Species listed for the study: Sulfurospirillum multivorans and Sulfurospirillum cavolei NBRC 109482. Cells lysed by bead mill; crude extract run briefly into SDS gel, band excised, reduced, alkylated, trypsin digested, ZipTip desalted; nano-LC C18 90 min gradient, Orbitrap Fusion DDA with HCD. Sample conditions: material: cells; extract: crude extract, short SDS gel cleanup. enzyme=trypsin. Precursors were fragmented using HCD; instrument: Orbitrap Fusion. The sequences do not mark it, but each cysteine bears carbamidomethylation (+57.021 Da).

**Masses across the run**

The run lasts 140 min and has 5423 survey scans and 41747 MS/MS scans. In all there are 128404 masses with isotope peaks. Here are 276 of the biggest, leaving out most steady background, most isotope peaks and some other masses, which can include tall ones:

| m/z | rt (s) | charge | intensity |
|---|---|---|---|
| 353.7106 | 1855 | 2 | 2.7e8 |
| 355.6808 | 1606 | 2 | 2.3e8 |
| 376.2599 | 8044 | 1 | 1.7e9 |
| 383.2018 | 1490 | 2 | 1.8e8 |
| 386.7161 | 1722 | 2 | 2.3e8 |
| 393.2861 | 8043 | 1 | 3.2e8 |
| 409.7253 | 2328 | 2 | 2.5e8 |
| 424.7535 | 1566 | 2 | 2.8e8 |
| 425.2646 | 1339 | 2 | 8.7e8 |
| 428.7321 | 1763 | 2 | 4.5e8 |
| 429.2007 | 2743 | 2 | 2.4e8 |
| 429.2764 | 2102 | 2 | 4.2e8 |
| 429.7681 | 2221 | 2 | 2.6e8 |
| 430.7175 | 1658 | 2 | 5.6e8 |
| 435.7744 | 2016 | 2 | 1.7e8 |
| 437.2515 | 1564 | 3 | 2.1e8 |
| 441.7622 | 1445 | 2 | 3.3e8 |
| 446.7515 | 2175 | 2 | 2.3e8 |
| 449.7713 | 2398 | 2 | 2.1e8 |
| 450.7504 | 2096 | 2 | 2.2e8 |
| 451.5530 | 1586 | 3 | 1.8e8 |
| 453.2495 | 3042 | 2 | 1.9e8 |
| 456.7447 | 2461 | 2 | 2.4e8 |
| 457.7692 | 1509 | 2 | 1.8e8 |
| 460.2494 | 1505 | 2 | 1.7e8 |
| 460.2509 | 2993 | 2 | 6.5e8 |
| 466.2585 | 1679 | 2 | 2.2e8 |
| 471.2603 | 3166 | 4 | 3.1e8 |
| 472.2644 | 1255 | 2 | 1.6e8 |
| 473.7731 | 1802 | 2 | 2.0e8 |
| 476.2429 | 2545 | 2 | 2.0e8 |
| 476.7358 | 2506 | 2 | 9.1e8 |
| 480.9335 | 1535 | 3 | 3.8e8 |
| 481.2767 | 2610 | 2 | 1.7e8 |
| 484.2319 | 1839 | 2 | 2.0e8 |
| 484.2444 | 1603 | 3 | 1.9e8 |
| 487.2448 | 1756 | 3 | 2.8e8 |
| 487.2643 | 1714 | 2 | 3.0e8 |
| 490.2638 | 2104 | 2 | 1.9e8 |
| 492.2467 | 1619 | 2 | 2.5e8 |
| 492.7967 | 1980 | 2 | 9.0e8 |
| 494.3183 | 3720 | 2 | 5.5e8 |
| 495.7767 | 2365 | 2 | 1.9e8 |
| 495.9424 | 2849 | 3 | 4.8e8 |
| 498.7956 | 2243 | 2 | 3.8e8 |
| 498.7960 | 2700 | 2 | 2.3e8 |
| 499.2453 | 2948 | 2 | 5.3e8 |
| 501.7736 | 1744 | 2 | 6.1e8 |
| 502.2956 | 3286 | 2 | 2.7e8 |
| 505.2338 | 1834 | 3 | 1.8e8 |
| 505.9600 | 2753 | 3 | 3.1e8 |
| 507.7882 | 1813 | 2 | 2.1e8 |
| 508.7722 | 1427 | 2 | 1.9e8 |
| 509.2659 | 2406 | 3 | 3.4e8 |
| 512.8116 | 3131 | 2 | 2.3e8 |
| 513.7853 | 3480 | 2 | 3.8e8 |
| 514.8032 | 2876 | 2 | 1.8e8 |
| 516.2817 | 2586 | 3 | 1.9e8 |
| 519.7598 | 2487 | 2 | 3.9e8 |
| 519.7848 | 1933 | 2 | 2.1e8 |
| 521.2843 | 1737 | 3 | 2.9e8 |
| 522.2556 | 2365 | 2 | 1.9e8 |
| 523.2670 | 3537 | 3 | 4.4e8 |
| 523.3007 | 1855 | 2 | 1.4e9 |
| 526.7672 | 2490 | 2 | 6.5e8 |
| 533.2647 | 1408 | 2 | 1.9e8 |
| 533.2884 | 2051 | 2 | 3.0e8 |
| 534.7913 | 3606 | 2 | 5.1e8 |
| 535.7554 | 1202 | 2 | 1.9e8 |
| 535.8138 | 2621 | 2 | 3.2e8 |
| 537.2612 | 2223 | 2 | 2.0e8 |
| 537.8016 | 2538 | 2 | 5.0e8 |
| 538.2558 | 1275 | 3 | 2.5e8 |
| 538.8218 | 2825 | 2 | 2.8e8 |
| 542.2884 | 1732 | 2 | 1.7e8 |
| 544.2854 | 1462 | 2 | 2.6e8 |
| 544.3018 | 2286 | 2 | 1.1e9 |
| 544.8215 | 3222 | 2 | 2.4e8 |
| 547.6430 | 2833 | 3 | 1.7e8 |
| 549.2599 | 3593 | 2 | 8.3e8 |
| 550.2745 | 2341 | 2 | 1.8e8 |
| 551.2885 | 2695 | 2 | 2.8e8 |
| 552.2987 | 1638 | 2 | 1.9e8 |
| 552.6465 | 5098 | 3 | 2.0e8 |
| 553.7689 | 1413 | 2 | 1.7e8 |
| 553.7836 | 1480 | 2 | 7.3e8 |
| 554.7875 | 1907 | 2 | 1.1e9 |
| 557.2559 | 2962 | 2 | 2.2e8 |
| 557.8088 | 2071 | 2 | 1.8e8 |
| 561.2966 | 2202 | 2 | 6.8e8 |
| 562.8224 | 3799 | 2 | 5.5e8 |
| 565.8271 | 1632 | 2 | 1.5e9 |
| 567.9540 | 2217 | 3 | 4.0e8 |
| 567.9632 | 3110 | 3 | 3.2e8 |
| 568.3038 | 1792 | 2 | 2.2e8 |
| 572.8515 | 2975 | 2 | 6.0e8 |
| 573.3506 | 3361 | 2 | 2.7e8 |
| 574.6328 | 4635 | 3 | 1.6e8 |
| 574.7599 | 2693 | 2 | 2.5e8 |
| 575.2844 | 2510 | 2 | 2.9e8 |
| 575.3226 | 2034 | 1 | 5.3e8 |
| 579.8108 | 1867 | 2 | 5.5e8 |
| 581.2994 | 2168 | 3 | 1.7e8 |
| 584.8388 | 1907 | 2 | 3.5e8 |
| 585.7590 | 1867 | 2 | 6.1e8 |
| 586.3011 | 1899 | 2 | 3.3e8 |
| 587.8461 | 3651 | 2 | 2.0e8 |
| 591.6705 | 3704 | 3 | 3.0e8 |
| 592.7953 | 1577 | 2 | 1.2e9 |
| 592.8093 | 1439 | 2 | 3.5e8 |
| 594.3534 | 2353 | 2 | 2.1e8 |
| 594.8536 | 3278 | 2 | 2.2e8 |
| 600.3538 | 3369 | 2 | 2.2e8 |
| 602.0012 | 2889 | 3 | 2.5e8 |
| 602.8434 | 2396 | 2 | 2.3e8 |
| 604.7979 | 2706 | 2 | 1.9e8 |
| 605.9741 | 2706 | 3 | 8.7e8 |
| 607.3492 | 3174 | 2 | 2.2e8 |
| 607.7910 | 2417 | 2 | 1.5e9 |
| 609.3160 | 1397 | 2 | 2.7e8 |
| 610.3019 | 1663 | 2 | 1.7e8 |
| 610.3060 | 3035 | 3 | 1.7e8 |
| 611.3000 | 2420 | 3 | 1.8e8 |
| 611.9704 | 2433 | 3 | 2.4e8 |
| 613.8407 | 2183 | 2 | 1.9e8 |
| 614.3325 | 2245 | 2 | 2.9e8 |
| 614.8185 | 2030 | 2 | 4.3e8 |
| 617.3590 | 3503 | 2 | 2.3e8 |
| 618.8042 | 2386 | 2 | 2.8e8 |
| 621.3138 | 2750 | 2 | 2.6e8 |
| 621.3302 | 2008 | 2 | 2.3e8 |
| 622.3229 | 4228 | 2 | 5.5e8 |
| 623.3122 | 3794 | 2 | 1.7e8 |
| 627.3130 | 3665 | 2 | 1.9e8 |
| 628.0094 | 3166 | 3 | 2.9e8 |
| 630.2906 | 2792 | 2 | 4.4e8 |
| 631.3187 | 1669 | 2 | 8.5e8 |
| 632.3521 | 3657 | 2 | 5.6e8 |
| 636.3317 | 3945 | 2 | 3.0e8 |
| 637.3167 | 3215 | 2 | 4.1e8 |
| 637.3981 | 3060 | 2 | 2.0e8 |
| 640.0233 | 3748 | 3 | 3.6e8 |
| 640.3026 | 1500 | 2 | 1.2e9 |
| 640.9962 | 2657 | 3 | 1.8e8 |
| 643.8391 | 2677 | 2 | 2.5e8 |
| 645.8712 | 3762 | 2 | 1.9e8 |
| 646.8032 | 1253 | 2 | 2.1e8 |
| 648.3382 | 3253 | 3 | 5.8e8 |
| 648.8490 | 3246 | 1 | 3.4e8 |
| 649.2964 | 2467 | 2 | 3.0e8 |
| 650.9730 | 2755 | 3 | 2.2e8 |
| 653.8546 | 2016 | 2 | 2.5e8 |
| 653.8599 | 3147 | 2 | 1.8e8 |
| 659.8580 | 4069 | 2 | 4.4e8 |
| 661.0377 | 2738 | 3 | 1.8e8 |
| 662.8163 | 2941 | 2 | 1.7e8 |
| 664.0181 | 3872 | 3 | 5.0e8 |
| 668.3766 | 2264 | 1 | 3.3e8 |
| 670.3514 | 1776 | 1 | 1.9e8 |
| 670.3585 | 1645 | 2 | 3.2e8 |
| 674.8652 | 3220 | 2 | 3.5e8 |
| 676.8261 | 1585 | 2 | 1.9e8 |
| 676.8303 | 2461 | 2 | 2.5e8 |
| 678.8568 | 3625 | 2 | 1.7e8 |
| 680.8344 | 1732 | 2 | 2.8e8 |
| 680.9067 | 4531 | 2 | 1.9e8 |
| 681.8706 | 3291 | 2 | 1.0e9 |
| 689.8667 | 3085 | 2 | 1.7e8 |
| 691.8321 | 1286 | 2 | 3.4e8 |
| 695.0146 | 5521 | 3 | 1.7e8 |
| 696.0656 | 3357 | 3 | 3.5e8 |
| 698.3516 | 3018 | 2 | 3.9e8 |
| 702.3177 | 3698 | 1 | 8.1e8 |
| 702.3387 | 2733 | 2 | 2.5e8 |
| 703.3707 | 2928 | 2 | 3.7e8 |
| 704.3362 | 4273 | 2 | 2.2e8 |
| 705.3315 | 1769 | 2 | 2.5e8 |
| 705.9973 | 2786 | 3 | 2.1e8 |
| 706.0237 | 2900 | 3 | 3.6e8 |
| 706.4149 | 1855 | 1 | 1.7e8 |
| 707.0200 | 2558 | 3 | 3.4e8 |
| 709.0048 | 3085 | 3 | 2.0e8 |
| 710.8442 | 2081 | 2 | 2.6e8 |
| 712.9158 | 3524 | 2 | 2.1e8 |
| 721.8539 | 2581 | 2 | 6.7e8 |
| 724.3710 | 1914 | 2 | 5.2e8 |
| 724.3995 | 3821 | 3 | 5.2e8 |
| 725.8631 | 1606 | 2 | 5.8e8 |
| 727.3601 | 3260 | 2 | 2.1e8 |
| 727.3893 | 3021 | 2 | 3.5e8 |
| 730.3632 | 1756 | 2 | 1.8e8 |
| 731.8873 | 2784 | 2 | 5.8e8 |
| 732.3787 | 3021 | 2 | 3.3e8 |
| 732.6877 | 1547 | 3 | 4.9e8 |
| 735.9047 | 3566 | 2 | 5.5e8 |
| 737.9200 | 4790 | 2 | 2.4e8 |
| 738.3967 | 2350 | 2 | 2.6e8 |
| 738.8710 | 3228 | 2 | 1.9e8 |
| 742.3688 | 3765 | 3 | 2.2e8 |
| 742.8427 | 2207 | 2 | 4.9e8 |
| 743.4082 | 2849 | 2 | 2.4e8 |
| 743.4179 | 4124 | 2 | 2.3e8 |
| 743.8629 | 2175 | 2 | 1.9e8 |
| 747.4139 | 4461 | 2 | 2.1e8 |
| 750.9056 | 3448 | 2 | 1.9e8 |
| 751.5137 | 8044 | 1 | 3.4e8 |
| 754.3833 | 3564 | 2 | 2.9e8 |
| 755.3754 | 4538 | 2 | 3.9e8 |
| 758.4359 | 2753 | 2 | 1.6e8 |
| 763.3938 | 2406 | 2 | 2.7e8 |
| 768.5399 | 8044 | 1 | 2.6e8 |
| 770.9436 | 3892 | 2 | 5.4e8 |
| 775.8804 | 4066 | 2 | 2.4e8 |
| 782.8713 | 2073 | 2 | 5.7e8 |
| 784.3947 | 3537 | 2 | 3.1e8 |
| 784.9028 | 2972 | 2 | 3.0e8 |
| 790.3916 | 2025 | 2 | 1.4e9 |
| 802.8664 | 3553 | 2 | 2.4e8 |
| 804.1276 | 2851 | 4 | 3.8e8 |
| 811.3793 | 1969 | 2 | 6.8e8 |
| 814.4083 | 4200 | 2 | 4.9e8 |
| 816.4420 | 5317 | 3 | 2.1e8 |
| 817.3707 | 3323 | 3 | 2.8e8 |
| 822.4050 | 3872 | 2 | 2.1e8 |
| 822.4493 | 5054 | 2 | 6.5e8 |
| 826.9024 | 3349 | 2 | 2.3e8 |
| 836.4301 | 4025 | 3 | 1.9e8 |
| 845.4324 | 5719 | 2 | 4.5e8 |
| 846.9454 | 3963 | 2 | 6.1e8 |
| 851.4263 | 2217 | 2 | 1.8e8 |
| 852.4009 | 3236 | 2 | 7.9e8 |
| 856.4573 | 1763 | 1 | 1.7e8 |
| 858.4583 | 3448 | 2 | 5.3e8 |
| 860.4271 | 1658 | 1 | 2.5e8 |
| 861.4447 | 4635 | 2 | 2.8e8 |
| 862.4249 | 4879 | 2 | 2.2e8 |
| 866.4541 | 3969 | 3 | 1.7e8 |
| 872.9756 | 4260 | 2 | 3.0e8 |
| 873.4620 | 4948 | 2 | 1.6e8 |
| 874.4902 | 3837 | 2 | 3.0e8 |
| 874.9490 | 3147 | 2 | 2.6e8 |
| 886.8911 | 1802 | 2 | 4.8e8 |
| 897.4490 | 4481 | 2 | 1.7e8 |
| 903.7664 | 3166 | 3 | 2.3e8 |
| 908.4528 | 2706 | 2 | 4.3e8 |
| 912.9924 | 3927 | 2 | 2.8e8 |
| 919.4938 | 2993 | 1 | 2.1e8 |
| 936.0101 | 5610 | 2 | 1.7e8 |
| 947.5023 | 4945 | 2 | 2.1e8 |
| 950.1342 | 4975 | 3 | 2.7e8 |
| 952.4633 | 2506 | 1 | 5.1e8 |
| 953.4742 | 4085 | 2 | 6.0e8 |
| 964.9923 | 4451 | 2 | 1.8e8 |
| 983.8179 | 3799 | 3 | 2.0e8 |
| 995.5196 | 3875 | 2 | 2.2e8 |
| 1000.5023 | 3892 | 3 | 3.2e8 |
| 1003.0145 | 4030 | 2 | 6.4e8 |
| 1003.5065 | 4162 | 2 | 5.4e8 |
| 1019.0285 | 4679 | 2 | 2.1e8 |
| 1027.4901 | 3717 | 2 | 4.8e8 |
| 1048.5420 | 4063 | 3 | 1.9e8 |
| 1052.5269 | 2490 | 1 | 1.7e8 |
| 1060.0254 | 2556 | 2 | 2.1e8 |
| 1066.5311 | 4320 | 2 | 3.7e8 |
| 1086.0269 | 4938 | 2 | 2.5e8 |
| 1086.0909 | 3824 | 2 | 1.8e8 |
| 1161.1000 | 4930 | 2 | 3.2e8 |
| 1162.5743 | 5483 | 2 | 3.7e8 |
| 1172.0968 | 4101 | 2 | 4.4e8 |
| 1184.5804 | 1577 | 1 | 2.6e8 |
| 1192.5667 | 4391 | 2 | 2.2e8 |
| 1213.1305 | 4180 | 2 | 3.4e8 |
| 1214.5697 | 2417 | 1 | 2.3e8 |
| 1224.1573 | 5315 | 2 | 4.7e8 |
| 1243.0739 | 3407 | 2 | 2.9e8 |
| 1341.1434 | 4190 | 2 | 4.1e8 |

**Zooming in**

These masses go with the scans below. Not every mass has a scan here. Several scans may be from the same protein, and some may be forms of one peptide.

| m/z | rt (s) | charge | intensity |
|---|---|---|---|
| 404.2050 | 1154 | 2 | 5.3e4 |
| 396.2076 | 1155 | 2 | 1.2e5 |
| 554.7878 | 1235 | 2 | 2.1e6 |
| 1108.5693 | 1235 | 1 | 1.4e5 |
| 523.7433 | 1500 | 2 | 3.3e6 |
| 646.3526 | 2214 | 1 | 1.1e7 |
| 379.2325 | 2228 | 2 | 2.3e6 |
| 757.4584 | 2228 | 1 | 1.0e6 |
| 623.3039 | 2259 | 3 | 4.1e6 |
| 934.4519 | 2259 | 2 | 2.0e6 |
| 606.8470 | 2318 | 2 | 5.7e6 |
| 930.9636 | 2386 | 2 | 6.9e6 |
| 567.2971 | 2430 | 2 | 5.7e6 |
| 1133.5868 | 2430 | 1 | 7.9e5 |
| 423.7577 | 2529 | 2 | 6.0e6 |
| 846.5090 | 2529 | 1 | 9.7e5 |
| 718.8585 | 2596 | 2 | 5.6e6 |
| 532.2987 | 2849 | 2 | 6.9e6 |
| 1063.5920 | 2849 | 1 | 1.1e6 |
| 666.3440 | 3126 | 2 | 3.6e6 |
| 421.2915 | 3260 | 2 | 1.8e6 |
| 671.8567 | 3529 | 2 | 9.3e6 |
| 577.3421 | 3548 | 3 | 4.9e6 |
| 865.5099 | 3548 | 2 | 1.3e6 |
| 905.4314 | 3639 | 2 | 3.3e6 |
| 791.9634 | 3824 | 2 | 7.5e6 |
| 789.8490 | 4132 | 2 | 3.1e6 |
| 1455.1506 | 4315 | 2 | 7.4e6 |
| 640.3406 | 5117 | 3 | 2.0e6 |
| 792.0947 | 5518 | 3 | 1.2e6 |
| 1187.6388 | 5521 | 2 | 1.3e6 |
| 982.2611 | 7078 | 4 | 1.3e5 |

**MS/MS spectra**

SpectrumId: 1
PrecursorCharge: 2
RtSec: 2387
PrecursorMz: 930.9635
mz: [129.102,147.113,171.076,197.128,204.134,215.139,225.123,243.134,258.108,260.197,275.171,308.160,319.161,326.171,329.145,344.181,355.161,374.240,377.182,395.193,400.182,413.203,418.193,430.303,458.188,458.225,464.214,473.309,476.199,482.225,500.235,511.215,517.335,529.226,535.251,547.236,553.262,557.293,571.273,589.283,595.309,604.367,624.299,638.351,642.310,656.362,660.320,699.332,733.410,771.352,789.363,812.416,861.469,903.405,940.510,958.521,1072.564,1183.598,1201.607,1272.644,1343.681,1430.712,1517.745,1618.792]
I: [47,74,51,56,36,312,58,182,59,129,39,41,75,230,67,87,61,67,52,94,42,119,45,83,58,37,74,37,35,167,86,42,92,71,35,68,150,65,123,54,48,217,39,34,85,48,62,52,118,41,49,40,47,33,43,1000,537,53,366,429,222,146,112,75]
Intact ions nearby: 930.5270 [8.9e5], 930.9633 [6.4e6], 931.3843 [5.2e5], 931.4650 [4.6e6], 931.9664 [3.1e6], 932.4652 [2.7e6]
Top hit: EITSSAAENPQESSGILK, probability 0.99
Source protein: Type II secretion system protein E (SMUL_1489, A0AA86ALP8)
Fragment assignments:
y9 958.521
y10 1072.564
y12 1272.644
y11 1201.607
a2 215.139
b3-H2O 326.171
y13 1343.681
y6 604.367
b2 243.134
y14 1430.712
y2 260.197
b6-H2O 571.273
b4-H2O 413.203
y7 733.410
y15 1517.745
y5 517.335
b3 344.181
b5-H2O 500.235
b7-H2O 642.310
y4 430.303
y16 1618.792
y1 147.113
int PQESS 529.226
b7 660.320
int PQE 355.161
int QE 258.108
b2-H2O 225.123
b6 589.283
y11-H2O 1183.598
b8 789.363
y8 861.469
y1-H2O 129.102
y9-H2O 940.510
b8-H2O 771.352
b9 903.405

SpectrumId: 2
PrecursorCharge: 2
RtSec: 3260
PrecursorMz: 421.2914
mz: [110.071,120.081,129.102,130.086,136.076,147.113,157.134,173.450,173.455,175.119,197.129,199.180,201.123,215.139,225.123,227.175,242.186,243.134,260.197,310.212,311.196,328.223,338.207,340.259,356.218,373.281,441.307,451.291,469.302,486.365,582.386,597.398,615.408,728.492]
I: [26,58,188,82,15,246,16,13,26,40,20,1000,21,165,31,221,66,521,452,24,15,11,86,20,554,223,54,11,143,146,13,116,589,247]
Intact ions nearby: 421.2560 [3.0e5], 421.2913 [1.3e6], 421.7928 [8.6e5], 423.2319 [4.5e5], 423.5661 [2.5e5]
Top hit: LIEIILK, probability 0.50 or LIEILIK, probability 0.50
Leucine and isoleucine cannot be told apart here.
Source protein: Type II secretion system protein E (SMUL_1489, A0AA86ALP8)
Fragment assignments for the first candidate:
a2 199.180
y5 615.408
b3 356.218
int IE 243.134
y2 260.197
y6 728.492
y1 147.113
y3 373.281
b2 227.175
y1-H2O 129.102
int IE-CO 215.139
y4 486.365
b4 469.302
y5-H2O 597.398
b3-H2O 338.207
y1-NH3 130.086
y2-H2O 242.186
a4 441.307
int IE-H2O 225.123
int IIL 340.259
b5 582.386
a3 328.223
b4-H2O 451.291

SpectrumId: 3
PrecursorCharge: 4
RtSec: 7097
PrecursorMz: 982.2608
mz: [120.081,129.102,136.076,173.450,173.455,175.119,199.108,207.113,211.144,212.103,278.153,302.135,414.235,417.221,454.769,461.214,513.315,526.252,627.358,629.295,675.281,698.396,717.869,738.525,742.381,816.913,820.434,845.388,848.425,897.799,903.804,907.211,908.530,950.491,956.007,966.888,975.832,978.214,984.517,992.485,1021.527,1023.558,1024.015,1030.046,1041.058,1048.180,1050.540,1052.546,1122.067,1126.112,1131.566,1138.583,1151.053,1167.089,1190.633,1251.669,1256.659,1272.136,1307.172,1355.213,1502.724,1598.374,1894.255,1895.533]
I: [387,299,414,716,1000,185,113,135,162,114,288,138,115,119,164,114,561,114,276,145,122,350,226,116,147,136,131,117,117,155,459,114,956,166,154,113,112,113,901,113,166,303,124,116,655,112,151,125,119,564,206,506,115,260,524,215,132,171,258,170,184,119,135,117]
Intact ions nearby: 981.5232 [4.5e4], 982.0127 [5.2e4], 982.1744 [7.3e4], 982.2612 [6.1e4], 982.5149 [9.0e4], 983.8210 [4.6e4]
Top hit: SDVISAISHEFKN[+0.9840]PIASIMGYAQTLLDDPLANPQIR, probability 0.90
Source protein: histidine kinase (SMUL_2598, A0AA86ANM5)
Fragment assignments:
y8 908.530
y4 513.315
y10 1138.583
imm(Y) 136.076
imm(F) 120.081
y6 698.396
y9 1023.558
y5 627.358
b22++ 1167.089
y11 1251.669
b21++ 1131.566
y1 175.119
b19++ 1021.527
y8++ 454.769
b3 302.135
int AQTL 414.235

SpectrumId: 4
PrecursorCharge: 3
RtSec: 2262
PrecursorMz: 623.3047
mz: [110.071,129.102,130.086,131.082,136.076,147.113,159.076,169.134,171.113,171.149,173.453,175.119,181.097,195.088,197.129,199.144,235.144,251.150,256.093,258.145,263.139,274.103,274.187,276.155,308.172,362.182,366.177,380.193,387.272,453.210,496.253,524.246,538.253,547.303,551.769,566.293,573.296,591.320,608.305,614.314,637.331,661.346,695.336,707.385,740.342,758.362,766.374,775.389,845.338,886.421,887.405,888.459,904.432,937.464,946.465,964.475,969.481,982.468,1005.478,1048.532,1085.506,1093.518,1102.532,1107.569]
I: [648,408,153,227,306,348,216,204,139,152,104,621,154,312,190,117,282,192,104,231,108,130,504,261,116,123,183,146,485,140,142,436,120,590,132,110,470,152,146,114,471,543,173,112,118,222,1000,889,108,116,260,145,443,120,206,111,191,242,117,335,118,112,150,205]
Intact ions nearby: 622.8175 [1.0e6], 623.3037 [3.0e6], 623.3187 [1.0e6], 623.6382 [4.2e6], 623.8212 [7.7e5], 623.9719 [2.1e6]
Top hit: ASDIHIEPTENNCIVR, probability 0.99
Source protein: Type II secretion system protein E (SMUL_1489, A0AA86ALP8)
Fragment assignments:
b7 766.374
y6 775.389
imm(H) 110.071
y1 175.119
y4 547.303
y5 661.346
y2 274.187
y3 387.272
b6 637.331
y7 904.432
b5 524.246
y7-NH3 887.405
a2 131.082
y6-NH3 758.362
b2 159.076
b9-H2O 946.465
int IH 251.150
int DIH 366.177
y9 1102.532
int HIE 380.193
a5 496.253
int SDIH 453.210
y9++ 551.769
b3 274.103
int HIE-H2O 362.182
b10-H2O++ 538.253
y9-NH3 1085.506
y8 1005.478
y7-H2O 886.421
b10 1093.518
b9 964.475
b3-H2O 256.093
Probable second peptide in the scan: HGINATLFDEK (2+, m/z 622.82): y1 147.113, b2 195.088, y2 276.155, b3 308.172, b7 707.385, y8 937.464, b9 969.481, y10 1107.569

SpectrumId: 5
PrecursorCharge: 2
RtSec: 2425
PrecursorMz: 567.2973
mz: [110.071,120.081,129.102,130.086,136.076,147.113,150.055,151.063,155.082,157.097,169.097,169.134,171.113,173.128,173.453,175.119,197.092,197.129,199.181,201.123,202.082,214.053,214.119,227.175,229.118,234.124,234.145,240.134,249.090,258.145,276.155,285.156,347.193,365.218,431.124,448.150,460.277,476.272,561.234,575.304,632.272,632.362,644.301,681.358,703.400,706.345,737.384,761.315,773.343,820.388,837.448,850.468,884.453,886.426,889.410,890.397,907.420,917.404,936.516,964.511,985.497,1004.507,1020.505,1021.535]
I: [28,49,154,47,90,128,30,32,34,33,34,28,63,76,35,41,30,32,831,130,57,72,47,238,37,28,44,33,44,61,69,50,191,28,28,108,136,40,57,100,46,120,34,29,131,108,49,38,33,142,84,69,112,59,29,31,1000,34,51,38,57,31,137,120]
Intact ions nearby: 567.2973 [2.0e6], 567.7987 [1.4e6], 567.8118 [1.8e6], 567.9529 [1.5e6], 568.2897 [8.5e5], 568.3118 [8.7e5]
Top hit: LLSNMDIAEK, probability 0.99
Source protein: Type II secretion system protein E (SMUL_1489, A0AA86ALP8)
Fragment assignments:
y8 907.420
a2 199.181
b2 227.175
y3 347.193
y1-H2O 129.102
y7 820.388
y9 1020.505
y4 460.277
int LS 201.123
y1 147.113
int SNMD 448.150
y6 706.345
y5 575.304
int LS-CO 173.128
y2 276.155
y2-H2O 258.145
int SN 202.082
y1-NH3 130.086
int DI 229.118
y8-NH3 890.397
y8-H2O 889.410

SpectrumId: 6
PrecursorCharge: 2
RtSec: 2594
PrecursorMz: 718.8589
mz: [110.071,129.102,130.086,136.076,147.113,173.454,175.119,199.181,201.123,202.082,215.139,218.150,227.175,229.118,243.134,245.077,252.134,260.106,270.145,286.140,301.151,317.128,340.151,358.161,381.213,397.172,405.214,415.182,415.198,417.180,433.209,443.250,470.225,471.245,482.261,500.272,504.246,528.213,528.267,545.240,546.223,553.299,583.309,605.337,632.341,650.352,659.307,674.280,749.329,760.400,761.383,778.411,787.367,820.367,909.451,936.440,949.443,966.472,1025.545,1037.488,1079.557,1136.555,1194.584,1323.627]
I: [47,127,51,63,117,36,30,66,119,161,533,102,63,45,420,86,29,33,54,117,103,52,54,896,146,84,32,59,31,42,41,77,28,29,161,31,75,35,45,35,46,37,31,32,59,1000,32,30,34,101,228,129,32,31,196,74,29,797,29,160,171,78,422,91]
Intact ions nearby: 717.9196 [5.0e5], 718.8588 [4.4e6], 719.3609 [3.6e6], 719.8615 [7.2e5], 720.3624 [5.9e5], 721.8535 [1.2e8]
Top hit: IEDLGMQPATYAK, probability 0.99
Source protein: Type II secretion system protein E (SMUL_1489, A0AA86ALP8)
Fragment assignments:
y6 650.352
b3 358.161
y9 966.472
a2 215.139
y11 1194.584
b2 243.134
y7-NH3 761.383
y8 909.451
y10 1079.557
y4 482.261
y3 381.213
y7 778.411
y1-H2O 129.102
y2-NH3 201.123
y1 147.113
int DLG 286.140
y2 218.150
y7-H2O 760.400
y12 1323.627
int ED 245.077
a4 443.250
int PATYA 504.246
imm(Y) 136.076
int EDLG 415.182
y6-H2O 632.341
b3-H2O 340.151
int PAT 270.145
int GMQ 317.128
y1-NH3 130.086
int DL 229.118
b5 528.267
int DLGM 417.180
int PATY 433.209
y5 553.299
int MQ 260.106
b7 787.367
b6 659.307
a5 500.272
y9-NH3 949.443
int PAT-H2O 252.134
b4 471.245

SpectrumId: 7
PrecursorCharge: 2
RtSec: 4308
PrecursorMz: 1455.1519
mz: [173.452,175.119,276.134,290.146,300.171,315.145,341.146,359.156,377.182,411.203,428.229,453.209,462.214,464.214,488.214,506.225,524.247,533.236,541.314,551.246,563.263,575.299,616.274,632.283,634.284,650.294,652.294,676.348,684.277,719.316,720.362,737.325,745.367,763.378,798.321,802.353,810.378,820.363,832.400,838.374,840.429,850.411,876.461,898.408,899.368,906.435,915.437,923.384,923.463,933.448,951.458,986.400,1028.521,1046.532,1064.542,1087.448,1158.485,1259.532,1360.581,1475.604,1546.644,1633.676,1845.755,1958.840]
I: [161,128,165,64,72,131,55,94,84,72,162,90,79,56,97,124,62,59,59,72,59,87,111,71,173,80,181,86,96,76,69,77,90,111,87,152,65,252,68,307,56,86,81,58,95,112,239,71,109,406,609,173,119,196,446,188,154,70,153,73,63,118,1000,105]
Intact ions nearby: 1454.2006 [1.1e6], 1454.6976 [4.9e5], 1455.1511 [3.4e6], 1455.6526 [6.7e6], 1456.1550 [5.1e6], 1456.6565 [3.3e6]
Top hit: not identified

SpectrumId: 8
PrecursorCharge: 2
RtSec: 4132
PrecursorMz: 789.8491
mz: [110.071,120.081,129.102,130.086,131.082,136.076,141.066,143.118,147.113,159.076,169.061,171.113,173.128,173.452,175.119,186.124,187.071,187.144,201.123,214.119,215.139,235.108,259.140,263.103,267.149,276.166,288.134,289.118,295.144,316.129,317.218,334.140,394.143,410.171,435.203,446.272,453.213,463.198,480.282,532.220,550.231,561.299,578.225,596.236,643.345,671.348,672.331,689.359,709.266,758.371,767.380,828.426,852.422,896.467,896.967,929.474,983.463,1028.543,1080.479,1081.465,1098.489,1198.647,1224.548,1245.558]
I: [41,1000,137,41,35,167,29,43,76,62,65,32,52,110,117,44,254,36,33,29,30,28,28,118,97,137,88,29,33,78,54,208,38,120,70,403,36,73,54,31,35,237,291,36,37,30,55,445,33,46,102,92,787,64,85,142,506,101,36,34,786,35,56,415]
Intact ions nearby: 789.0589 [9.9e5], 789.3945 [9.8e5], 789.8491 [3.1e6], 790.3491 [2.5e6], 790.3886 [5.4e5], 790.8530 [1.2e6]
Top hit: EGFFDMYQDGITR, probability 0.99
Source protein: Type II secretion system protein E (SMUL_1489, A0AA86ALP8)
Fragment assignments:
imm(F) 120.081
y7 852.422
y9 1098.489
y8 983.463
y6 689.359
y10 1245.558
y4 446.272
b5-H2O 578.225
b2 187.071
y5 561.299
b3 334.140
imm(Y) 136.076
y2 276.166
int FFD 410.171
int FD 263.103
y1 175.119
int FF-CO 267.149
b3-H2O 316.129
b4-H2O 463.198
b2-H2O 169.061
a2 159.076
y6-NH3 672.331
int GI-CO 143.118
int FDM 394.143
y9-H2O 1080.479
b5 596.236
int IT-CO 187.144
y9-NH3 1081.465
b6-H2O 709.266
int FF 295.144
int GI 171.113
int IT 215.139
y6-H2O 671.348
y2-NH3 259.140
int FD-CO 235.108

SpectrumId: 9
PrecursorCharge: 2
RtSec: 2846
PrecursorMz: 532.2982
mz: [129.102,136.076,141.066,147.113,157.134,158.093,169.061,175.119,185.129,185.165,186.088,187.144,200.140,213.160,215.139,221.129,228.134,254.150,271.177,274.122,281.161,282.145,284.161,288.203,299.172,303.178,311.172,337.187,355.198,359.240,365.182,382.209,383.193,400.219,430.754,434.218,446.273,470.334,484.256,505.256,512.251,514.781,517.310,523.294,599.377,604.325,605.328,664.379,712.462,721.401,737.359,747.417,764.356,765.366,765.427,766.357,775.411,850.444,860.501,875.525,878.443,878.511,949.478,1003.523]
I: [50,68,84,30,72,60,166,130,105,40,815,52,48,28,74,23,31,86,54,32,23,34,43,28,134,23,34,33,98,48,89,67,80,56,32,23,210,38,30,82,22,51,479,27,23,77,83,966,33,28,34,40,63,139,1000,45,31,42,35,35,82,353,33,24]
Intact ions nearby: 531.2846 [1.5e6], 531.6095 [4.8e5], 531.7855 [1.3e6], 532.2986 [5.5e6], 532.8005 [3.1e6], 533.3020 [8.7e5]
Top hit: ANLTFASALR, probability 0.99
Source protein: Type II secretion system protein E (SMUL_1489, A0AA86ALP8)
Fragment assignments:
y7 765.427
y6 664.379
b2 186.088
y5 517.310
y8 878.511
y4 446.273
b2-NH3 169.061
b3 299.172
y1 175.119
b4-NH3 383.193
int LT 215.139
b4-H2O 382.209
a2 158.093
b4 400.219
a3 271.177
int LT-CO 187.144
y3 359.240
int NL-CO 200.140
y7-H2O 747.417
y8-H2O 860.501
b3-NH3 282.145
y8-H2O++ 430.754
int NL 228.134
y2 288.203
precursor-H2O++ 523.294
b3-H2O 281.161
Probable second peptide in the scan: LALCVAMGAR (2+, m/z 531.28): b2 185.129, y3 303.178, y4 434.218, y5 505.256, y6 604.325, y7 764.356

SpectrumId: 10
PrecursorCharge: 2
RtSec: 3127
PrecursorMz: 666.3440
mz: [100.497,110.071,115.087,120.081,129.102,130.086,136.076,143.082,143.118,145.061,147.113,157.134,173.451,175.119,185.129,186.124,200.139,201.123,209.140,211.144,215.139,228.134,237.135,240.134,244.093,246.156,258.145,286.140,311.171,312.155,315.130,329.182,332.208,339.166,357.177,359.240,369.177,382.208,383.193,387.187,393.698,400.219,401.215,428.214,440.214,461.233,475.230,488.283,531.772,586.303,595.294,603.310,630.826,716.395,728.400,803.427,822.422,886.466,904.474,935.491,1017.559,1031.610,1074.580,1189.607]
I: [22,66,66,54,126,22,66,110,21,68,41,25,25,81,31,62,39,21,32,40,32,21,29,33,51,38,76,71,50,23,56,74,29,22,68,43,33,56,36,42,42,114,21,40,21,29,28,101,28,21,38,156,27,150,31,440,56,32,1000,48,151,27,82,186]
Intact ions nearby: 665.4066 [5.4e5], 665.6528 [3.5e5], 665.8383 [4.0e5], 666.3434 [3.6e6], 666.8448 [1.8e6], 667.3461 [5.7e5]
Top hit: AAN[+0.9840]GITSLDEIAR, probability 0.99
Source protein: Type II secretion system protein E (SMUL_1489, A0AA86ALP8)
Fragment assignments:
y8 904.474
y7 803.427
y11 1189.607
y5 603.310
y9 1017.559
y6 716.395
a5 400.219
b2 143.082
y4 488.283
y10 1074.580
y1 175.119
int N[+0.9840]GI 286.140
int AN[+0.9840]GI 357.177
a2 115.087
b4 315.130
int AN[+0.9840]G 244.093
y3 359.240
int N[+0.9840]GIT 387.187
b5 428.214
y2 246.156
y8-H2O 886.466
int IT 215.139
int IA 185.129
y12++ 630.826
int IA-CO 157.134
y11-H2O++ 586.303
int SL 201.123

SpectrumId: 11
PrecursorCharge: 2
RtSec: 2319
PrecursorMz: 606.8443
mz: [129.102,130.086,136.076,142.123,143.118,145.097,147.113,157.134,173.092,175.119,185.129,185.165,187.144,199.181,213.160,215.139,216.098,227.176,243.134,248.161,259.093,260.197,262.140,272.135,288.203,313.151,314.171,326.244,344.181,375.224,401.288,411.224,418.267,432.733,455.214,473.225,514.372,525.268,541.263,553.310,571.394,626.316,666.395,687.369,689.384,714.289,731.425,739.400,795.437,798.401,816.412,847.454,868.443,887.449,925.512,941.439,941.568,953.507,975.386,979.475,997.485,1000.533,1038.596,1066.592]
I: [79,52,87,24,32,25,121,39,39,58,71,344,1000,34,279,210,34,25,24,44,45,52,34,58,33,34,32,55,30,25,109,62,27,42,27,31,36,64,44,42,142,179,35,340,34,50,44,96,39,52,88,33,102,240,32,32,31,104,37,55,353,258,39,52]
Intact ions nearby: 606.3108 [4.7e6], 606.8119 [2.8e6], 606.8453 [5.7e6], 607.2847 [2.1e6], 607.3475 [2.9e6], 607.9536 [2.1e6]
Top hit: VIIAEPSQIDK, probability 0.99
Source protein: Type II secretion system protein E (SMUL_1489, A0AA86ALP8)
Fragment assignments:
a2 185.165
y6 687.369
b2 213.160
y9 1000.533
y8 887.449
y1 147.113
y7 816.412
y1-H2O 129.102
b3 326.244
y1-NH3 130.086
y7-H2O 798.401
int PSQID 541.263
int PSQ 313.151
y2 262.140
int IAE 314.171
y3 375.224
Probable second peptide in the scan: TIEEITNYTK (2+, m/z 606.31): b2 215.139, y2 248.161, b3 344.181, y3 411.224, b4 473.225, y4 525.268, y5 626.316, y6 739.400, y7 868.443, y8 997.485

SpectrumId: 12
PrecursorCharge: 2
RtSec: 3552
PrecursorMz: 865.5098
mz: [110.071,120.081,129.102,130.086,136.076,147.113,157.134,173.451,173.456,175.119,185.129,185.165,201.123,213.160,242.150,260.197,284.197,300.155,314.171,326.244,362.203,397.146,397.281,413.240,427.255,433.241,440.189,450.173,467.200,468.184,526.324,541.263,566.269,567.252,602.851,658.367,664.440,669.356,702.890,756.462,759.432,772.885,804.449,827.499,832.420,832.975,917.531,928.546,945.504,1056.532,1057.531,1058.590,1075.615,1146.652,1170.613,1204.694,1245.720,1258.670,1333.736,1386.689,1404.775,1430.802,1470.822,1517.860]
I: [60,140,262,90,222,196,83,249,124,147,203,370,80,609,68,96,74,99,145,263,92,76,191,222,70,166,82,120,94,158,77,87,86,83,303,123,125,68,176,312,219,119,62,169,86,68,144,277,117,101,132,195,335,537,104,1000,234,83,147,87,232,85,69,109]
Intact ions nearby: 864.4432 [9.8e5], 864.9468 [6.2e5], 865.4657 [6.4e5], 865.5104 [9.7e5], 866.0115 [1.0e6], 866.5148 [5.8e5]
Compared with scan 11, the neutral mass is about 517.33 Da heavier. The peaks in common include that scan's b2, b3 and y1. Shifted by that mass: scan 11's y6 to 1204.694 (y10 here), y7 to 1333.736 (y11 here), y8 to 1404.775 (y12 here), y9 to 1517.860 (y13 here).
Top hit: VIIAEPSQIDKYLIK, probability 0.99
Source protein: Type II secretion system protein E (SMUL_1489, A0AA86ALP8)
Fragment assignments:
y10 1204.694
b2 213.160
a2 185.165
y10++ 602.851
b3 326.244
y1-H2O 129.102
y12 1404.775
imm(Y) 136.076
y13++ 759.432
int IA 185.129
y1 147.113
b4 397.281
y12++ 702.890
y11 1333.736
int IAE 314.171
y5 664.440
y11-H2O++ 658.367
y13 1517.860
y2 260.197
y1-NH3 130.086
int PSQID 541.263
int IA-CO 157.134
b5 526.324
int IIAE 427.255
b13 1470.822
int QI 242.150
int PSQIDK 669.356

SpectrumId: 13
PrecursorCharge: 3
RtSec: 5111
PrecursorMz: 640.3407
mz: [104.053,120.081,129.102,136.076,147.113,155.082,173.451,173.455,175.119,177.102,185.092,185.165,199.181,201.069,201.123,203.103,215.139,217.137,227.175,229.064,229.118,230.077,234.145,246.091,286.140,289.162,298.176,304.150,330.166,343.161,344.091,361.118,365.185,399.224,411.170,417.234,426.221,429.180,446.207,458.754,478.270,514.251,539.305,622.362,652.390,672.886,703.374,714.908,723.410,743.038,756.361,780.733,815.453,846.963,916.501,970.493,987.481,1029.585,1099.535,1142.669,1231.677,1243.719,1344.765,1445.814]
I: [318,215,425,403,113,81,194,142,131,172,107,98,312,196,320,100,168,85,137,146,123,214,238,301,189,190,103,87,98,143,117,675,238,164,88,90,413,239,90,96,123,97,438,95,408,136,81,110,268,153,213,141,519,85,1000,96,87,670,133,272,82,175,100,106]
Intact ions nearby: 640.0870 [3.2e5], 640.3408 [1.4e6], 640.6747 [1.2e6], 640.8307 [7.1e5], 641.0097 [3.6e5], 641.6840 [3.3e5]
Top hit: MNDITTTLLTYLIHNR, probability 0.99
Source protein: Type II secretion system protein E (SMUL_1489, A0AA86ALP8)
Fragment assignments:
y7 916.501
b3 361.118
y8 1029.585
y6 815.453
y4 539.305
y3 426.221
y5 652.390
imm(Y) 136.076
int DI-CO 201.123
imm(M) 104.053
int LL-CO 199.181
b2 246.091
y9 1142.669
y12++ 723.410
int ND 230.077
y2 289.162
int TTT-H2O 286.140
y10 1243.719
int IT 215.139
b2-NH3 229.064
int NDI 343.161
int LL 227.175
y11++ 672.886
y1 175.119
int DI 229.118
b3-NH3 344.091
int TT-H2O 185.092
y12 1445.814
y11 1344.765
int TT 203.103
int DIT 330.166
y7++ 458.754
y10++ 622.362
int ITTT 417.234
int TTT 304.150

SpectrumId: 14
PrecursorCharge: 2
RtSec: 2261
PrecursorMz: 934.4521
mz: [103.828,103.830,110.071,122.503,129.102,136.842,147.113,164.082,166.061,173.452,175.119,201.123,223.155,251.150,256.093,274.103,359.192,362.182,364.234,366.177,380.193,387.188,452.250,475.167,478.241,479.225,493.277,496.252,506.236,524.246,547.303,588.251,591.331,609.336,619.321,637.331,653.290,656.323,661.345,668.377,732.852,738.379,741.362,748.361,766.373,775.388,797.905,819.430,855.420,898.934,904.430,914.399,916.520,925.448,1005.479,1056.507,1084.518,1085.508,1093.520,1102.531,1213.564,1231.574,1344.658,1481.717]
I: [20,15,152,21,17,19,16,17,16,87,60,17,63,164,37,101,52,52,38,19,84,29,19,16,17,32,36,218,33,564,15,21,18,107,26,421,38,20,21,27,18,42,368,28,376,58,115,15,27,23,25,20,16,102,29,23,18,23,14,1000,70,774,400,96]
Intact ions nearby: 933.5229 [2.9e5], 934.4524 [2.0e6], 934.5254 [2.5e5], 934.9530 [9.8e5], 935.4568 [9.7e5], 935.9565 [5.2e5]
The same neutral mass as scan 4, in a different charge state and at about the same time. The peaks in common include that scan's b10, y1, y4, y5, y6, y7, y8 and y9.
Top hit: ASDIHIEPTENNCIVR, probability 0.99
Source protein: Type II secretion system protein E (SMUL_1489, A0AA86ALP8)
Fragment assignments:
y9 1102.531
y10 1231.574
b5 524.246
b6 637.331
y11 1344.658
b7 766.373
y12++ 741.362
a5 496.252
int IH 251.150
imm(H) 110.071
y13++ 797.905
a6 609.336
precursor-H2O++ 925.448
b3 274.103
y12 1481.717
int HIE 380.193
y10-H2O 1213.564
int IH-CO 223.155
y1 175.119
y6 775.388
a4 359.192
int HIE-H2O 362.182
a7 738.379
int IHI 364.234
b3-H2O 256.093
int IHIE 493.277
b5-H2O 506.236
b4 387.188
y8 1005.479
b7-H2O 748.361
y14++ 855.420
b6-H2O 619.321
y7 904.430
y9-NH3 1085.508
y15++ 898.934
y5 661.345
int DIH 366.177
y9-H2O 1084.518
y12-NH3++ 732.852
y4 547.303
b10 1093.520

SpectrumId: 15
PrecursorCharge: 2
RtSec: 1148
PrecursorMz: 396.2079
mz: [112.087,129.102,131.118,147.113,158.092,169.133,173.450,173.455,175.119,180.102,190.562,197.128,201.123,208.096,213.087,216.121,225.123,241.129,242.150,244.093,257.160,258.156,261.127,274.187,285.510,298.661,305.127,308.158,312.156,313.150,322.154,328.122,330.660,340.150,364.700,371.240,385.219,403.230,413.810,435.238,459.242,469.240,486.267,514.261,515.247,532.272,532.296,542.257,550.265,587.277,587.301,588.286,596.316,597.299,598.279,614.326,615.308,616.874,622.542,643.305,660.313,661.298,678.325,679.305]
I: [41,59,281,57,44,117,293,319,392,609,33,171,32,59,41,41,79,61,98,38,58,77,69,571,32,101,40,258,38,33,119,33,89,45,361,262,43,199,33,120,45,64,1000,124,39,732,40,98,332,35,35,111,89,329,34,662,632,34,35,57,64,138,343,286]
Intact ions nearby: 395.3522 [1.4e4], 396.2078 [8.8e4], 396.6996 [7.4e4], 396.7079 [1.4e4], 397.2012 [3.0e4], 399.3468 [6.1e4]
Top hit: ISGMIDR, probability 0.90
Source protein: histidine kinase (SMUL_2598, A0AA86ANM5)
Fragment assignments:
y1 175.119
y6 678.325
y3 403.230
y6-NH3 661.298
y6-H2O++ 330.660
y6-H2O 660.313
y1-NH3 158.092
y3-H2O 385.219
imm(R-NH3) 112.087
b2 201.123

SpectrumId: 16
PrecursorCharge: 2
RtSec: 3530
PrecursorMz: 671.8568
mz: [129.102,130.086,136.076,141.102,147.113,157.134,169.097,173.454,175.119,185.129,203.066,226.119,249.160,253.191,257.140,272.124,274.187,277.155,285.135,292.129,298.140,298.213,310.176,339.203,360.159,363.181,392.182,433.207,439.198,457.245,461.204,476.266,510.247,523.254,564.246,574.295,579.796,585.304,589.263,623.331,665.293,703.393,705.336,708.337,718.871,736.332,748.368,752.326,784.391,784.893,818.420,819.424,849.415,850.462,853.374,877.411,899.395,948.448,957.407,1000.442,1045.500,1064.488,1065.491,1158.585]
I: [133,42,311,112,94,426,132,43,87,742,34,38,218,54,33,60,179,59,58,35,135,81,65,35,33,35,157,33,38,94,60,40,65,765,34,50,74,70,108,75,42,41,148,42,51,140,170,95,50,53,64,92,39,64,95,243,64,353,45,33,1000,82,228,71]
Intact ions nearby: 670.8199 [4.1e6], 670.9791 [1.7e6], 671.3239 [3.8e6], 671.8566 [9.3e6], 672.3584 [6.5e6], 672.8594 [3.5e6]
Top hit: ALLPAEYQFYK, probability 0.99
Source protein: Type II secretion system protein E (SMUL_1489, A0AA86ALP8)
Fragment assignments:
y8 1045.500
y8++ 523.254
b2 185.129
a2 157.134
y7 948.448
imm(Y) 136.076
y6 877.411
y5 748.368
int PAEYQF 736.332
int PAE 298.140
y1-H2O 129.102
int PA 169.097
int PA-CO 141.102
int PAEYQ 589.263
y3 457.245
y1 147.113
b3 298.213
y9++ 579.796
y9 1158.585
y4 585.304
y2 310.176
int PAEY 461.204
y1-NH3 130.086
int YQF 439.198
int YQ 292.129
Probable second peptide in the scan: SDIEMGGTDQKFNLLMGR (3+, m/z 671.32): y1 175.119, b2 203.066, y3 363.181, y4 476.266, y6 703.393, y7 850.462

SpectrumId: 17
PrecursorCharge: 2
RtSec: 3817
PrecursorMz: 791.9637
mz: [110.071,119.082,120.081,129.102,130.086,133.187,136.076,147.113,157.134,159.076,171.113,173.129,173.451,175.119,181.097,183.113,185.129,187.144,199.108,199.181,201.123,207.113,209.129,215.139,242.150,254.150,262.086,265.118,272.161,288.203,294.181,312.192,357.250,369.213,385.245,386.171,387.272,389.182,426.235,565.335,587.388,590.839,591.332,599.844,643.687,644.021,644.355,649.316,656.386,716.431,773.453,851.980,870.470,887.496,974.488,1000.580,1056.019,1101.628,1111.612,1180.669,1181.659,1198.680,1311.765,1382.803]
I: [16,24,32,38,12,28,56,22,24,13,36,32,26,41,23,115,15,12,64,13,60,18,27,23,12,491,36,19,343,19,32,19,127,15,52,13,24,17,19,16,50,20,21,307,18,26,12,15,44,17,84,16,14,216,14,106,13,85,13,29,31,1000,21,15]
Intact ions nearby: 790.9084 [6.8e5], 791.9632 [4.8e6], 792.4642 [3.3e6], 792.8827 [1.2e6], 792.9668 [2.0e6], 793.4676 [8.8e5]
Top hit: ISALPTINGESIVIR, probability 0.99
Source protein: Type II secretion system protein E (SMUL_1489, A0AA86ALP8)
Fragment assignments:
y11 1198.680
b3-H2O 254.150
b3 272.161
y11++ 599.844
y8 887.496
a4 357.250
b2-H2O 183.113
y9 1000.580
y10 1101.628
y7 773.453
int PT 199.108
b2 201.123
b4 385.245
y5 587.388
y12++ 656.386
y1 175.119
int PT-CO 171.113
int LPT-H2O 294.181
a2 173.129
y11-NH3 1181.659
y11-H2O 1180.669
y3 387.272
int AL-CO 157.134
int TI 215.139
int PT-H2O 181.097
y12 1311.765
y11-NH3++ 591.332
y11-H2O++ 590.839
int PTIN 426.235
y2 288.203
int LPT 312.192
y6 716.431
b6-H2O 565.335
y13 1382.803
int SALP 369.213
int AL 185.129
y8-NH3 870.470
int SA 159.076
int TI-CO 187.144

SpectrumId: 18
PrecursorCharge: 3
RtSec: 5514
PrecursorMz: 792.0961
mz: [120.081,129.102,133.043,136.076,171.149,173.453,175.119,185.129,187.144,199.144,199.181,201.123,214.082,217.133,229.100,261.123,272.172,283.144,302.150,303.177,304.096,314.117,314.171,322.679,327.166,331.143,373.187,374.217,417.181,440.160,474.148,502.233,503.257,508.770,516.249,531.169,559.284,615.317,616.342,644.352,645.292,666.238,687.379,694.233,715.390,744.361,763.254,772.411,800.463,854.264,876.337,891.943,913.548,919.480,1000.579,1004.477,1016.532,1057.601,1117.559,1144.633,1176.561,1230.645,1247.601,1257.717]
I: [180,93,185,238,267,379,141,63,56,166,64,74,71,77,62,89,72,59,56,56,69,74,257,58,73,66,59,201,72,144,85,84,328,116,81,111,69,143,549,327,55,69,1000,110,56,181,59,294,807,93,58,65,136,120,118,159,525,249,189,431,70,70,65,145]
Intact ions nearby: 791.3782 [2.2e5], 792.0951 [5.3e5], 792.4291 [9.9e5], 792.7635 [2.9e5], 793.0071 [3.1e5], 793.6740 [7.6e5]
Top hit: VVDMGIEPYLISGSLIAIEAQR, probability 0.99
Source protein: Type II secretion system protein E (SMUL_1489, A0AA86ALP8)
Fragment assignments:
y6 687.379
y7 800.463
y5 616.342
y11 1144.633
y4 503.257
a2 171.149
b3 314.171
y10 1057.601
imm(Y) 136.076
y3 374.217
b10 1117.559
b7 744.361
b2 199.144
b9 1004.477
y12 1257.717
b6 615.317
y1 175.119
y8 913.548
y9 1000.579
int PY 261.123
b5 502.233
int IS 201.123
int DMGI 417.181
b11 1230.645
int DMG 304.096
int IA 185.129
y2 303.177

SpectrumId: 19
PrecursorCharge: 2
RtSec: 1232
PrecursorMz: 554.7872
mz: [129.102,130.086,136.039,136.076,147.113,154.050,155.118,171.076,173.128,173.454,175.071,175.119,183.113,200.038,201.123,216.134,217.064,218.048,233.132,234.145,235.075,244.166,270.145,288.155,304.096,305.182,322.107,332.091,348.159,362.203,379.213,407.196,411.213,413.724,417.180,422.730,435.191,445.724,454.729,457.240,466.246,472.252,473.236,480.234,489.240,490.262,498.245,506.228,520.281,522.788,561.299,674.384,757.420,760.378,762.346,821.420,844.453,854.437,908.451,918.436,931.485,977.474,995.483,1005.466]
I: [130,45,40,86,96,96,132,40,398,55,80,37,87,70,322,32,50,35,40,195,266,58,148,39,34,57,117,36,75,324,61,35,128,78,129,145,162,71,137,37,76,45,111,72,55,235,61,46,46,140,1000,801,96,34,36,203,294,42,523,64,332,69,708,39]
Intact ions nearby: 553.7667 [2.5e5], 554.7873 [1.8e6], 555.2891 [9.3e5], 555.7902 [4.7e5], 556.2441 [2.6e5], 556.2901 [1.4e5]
Top hit: ISSM[+15.9949]IAQGASK, probability 0.99
Source protein: Type II secretion system protein E (SMUL_1489, A0AA86ALP8)
Fragment assignments:
y6 561.299
y7 674.384
y10 995.483
y9 908.451
a2 173.128
y10-CH4SO 931.485
y4 362.203
b2 201.123
y9-CH4SO 844.453
int SM[+15.9949] 235.075
y5 490.262
y8 821.420
y2 234.145
b4 435.191
b3-H2O 270.145
y9-CH4SO++ 422.730
precursor-CH4SO++ 522.788
y9++ 454.729
y1-H2O 129.102
b4-H2O 417.180
y8++ 411.213
int SSM[+15.9949] 322.107
y5-NH3 473.236
y1 147.113
y8-CH4SO 757.420
b2-H2O 183.113
int SS 175.071
y10-CH4SO++ 466.246
int SM[+15.9949]I 348.159
y9-H2O++ 445.724
y10-H2O 977.474
y10++ 498.245
y8-CH4SO++ 379.213
y3 305.182
y10-H2O++ 489.240
int SM[+15.9949]-H2O 217.064
y5-H2O 472.252
y1-NH3 130.086
b3 288.155
a4 407.196
int SSM[+15.9949]-H2O 304.096
y2-H2O 216.134

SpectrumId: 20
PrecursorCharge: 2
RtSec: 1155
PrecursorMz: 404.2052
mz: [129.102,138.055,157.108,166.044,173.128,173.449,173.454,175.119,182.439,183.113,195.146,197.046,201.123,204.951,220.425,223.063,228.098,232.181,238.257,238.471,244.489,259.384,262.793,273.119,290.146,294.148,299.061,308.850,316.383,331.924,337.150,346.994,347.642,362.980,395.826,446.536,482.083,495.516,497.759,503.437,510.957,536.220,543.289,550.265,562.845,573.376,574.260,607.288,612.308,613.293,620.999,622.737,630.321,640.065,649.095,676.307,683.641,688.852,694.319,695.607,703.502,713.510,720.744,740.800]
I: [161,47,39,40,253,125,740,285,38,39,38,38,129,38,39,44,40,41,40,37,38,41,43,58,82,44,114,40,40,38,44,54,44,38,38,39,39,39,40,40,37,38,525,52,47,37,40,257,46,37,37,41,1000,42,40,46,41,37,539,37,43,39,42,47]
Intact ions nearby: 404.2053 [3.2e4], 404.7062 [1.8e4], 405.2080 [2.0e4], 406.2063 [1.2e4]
Relative to scan 15, the neutral mass is about 15.99 Da heavier. Recurring here: that scan's b2 and y1. Moved by the same mass: that scan's y6 to 694.319.
Top hit: ISGM[+15.9949]IDR, probability 0.99
Source protein: histidine kinase (SMUL_2598, A0AA86ANM5)
Fragment assignments:
y6-CH4SO 630.321
y6 694.319
y5-CH4SO 543.289
y1 175.119
y5 607.288
a2 173.128
b2 201.123
y2 290.146
y2-NH3 273.119
y4 550.265
y6-H2O 676.307
y1-H2O 157.108
b2-H2O 183.113

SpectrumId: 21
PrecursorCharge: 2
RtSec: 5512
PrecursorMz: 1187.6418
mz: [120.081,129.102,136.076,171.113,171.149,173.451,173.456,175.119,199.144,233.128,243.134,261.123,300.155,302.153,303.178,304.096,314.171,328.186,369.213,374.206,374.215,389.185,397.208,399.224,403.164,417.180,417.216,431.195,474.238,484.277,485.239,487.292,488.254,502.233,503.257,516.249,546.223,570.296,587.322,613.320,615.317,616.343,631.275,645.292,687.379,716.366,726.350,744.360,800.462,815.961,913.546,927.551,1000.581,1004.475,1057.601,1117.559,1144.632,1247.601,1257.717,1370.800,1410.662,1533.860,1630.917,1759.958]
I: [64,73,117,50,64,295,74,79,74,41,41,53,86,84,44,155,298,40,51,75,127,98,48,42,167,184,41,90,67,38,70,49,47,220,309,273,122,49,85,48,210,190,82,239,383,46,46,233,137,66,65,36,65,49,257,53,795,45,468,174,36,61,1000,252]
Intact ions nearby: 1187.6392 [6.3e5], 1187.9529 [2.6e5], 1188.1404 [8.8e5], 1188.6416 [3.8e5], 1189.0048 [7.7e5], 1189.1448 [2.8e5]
The same neutral mass as scan 18, in a different charge state and at about the same time. The peaks in common include scan 18's y5, y6, y7, y8, y9, y10, y11 and y12.
Top hit: VVDMGIEPYLISGSLIAIEAQR, probability 0.99
Source protein: Type II secretion system protein E (SMUL_1489, A0AA86ALP8)
Fragment assignments:
y15 1630.917
y11 1144.632
y12 1257.717
y6 687.379
y4 503.257
b3 314.171
y10 1057.601
y16 1759.958
b7 744.360
b5 502.233
b6 615.317
y5 616.343
int DMGI 417.180
y13 1370.800
int VDMG 403.164
int DMG 304.096
y7 800.462
y3 374.215
imm(Y) 136.076
int MGIE 431.195
int GIE 300.155
a6 587.322
int MGI 302.153
y1 175.119
int PYL 374.206
b2 199.144
a5 474.238
y15++ 815.961
y9 1000.581
y8 913.546
a2 171.149
y14 1533.860
b10 1117.559
int PY 261.123
int GI 171.113
b9 1004.475
int PYLI 487.292
int GIEP 397.208
b7-H2O 726.350
a7 716.366
y2 303.178
int PY-CO 233.128
int IE 243.134

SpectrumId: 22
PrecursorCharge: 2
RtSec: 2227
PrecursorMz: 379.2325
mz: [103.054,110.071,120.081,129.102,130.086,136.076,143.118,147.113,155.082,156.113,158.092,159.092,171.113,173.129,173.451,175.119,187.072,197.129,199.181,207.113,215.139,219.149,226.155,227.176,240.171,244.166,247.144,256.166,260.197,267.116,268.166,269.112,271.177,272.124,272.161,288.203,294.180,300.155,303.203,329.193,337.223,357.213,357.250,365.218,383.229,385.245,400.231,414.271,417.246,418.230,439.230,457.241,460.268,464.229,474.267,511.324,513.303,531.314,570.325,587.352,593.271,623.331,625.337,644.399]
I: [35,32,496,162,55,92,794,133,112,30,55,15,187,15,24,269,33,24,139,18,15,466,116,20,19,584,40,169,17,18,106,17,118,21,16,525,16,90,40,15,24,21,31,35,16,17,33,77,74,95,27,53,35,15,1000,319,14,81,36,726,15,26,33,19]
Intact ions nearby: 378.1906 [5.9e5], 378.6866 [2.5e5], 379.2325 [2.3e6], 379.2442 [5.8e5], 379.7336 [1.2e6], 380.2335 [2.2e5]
Top hit: GLIGEIR, probability 0.99
Source protein: Type II secretion system protein E (SMUL_1489, A0AA86ALP8)
Fragment assignments:
y4 474.267
a2 143.118
y5 587.352
y2 288.203
y1 175.119
b2 171.113
int LI-CO 199.181
y2-NH3 271.177
int IGE 300.155
y3 417.246
y1-NH3 158.092
y4-NH3 457.241
y5-NH3 570.325
int GE 187.072
int LI 227.176
y5++ 294.180

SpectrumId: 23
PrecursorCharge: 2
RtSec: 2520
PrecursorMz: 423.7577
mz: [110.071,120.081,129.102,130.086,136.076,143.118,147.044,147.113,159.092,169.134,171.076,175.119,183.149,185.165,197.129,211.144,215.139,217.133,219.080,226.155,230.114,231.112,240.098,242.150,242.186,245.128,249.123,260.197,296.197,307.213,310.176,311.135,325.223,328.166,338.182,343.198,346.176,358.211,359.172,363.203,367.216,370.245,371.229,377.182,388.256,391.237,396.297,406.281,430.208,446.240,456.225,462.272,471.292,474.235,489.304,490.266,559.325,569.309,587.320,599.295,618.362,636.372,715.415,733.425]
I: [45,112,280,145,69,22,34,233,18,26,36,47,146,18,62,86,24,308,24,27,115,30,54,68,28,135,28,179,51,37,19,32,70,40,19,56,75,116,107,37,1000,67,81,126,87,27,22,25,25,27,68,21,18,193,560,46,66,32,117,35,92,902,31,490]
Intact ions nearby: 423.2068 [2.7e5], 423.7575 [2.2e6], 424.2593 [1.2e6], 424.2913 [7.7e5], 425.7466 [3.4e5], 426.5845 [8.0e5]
Top hit: LPFTQLK, probability 0.99
Source protein: Type II secretion system protein E (SMUL_1489, A0AA86ALP8)
Fragment assignments:
y6++ 367.216
y5 636.372
y4 489.304
y6 733.425
int PF-CO 217.133
y1-H2O 129.102
y1 147.113
int PFTQ 474.235
y2 260.197
a2 183.149
y1-NH3 130.086
int PF 245.128
int FTQ 377.182
b5 587.320
b3 358.211
int TQ 230.114
imm(F) 120.081
int FTQ-H2O 359.172
y5-H2O 618.362
y3 388.256
b2 211.144
y3-NH3 371.229
int PFT 346.176
int QL 242.150
y3-H2O 370.245
a5 559.325
int TQL 343.198
int FTQL 490.266
int PFT-H2O 328.166
b5-H2O 569.309
y6-H2O 715.415
int FT-H2O 231.112
int FT 249.123
y2-H2O 242.186
y5-NH3++ 310.176
y4-H2O 471.292

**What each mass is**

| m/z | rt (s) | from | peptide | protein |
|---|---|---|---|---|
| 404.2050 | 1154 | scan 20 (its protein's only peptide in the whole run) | ISGM[+15.9949]IDR | histidine kinase (A0AA86ANM5) (rests on one peptide) |
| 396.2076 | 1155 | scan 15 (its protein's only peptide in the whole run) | ISGMIDR | histidine kinase (A0AA86ANM5) (rests on one peptide) |
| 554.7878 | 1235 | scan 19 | ISSM[+15.9949]IAQGASK | Type II secretion system protein E (A0AA86ALP8) |
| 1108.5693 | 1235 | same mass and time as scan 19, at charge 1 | ISSM[+15.9949]IAQGASK | Type II secretion system protein E (A0AA86ALP8) |
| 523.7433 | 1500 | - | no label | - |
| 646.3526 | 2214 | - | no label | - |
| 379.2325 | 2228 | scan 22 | GLIGEIR | Type II secretion system protein E (A0AA86ALP8) |
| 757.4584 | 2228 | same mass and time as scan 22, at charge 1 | GLIGEIR | Type II secretion system protein E (A0AA86ALP8) |
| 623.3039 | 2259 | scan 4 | ASDIHIEPTENNCIVR | Type II secretion system protein E (A0AA86ALP8) |
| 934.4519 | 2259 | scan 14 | ASDIHIEPTENNCIVR | Type II secretion system protein E (A0AA86ALP8) |
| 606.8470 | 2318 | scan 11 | VIIAEPSQIDK | Type II secretion system protein E (A0AA86ALP8) |
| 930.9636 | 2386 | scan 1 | EITSSAAENPQESSGILK | Type II secretion system protein E (A0AA86ALP8) |
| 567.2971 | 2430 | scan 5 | LLSNMDIAEK | Type II secretion system protein E (A0AA86ALP8) |
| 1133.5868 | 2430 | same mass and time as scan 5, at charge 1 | LLSNMDIAEK | Type II secretion system protein E (A0AA86ALP8) |
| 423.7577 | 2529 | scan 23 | LPFTQLK | Type II secretion system protein E (A0AA86ALP8) |
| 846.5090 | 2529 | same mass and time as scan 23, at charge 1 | LPFTQLK | Type II secretion system protein E (A0AA86ALP8) |
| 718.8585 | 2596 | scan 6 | IEDLGMQPATYAK | Type II secretion system protein E (A0AA86ALP8) |
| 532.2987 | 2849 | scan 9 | ANLTFASALR | Type II secretion system protein E (A0AA86ALP8) |
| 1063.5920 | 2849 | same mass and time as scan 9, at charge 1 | ANLTFASALR | Type II secretion system protein E (A0AA86ALP8) |
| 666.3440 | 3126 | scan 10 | AAN[+0.9840]GITSLDEIAR | Type II secretion system protein E (A0AA86ALP8) |
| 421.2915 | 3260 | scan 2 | LIEIILK (I or L uncertain) | Type II secretion system protein E (A0AA86ALP8) |
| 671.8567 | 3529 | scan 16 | ALLPAEYQFYK | Type II secretion system protein E (A0AA86ALP8) |
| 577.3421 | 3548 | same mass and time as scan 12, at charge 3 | VIIAEPSQIDKYLIK | Type II secretion system protein E (A0AA86ALP8) |
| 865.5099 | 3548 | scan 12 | VIIAEPSQIDKYLIK | Type II secretion system protein E (A0AA86ALP8) |
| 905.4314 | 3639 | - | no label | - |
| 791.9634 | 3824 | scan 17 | ISALPTINGESIVIR | Type II secretion system protein E (A0AA86ALP8) |
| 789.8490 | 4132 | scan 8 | EGFFDMYQDGITR | Type II secretion system protein E (A0AA86ALP8) |
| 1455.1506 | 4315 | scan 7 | no label | - |
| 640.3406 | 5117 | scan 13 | MNDITTTLLTYLIHNR | Type II secretion system protein E (A0AA86ALP8) |
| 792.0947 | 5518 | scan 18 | VVDMGIEPYLISGSLIAIEAQR | Type II secretion system protein E (A0AA86ALP8) |
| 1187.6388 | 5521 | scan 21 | VVDMGIEPYLISGSLIAIEAQR | Type II secretion system protein E (A0AA86ALP8) |
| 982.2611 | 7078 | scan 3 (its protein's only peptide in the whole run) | SDVISAISHEFKN[+0.9840]PIASIMGYAQTLLDDPLANPQIR | histidine kinase (A0AA86ANM5) (rests on one peptide) |

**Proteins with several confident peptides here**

- Scans 1, 2, 4, 5, 6, 8, 9, 10, 11, 12, 13, 14, 16, 17, 18, 19, 21, 22 and 23: 17 peptides of Type II secretion system protein E (SMUL_1489, A0AA86ALP8). These scans cover residues 18-33, 127-133, 174-188, 197-203, 205-229, 236-251, 278-287, 308-322, 333-345, 408-417, 467-488, 513-523, 551-561 and 571-596 of its 600 residues.
- Scans 3, 15 and 20: 2 peptides of histidine kinase (SMUL_2598, A0AA86ANM5). These scans cover residues 251-286 and 300-306 of its 466 residues.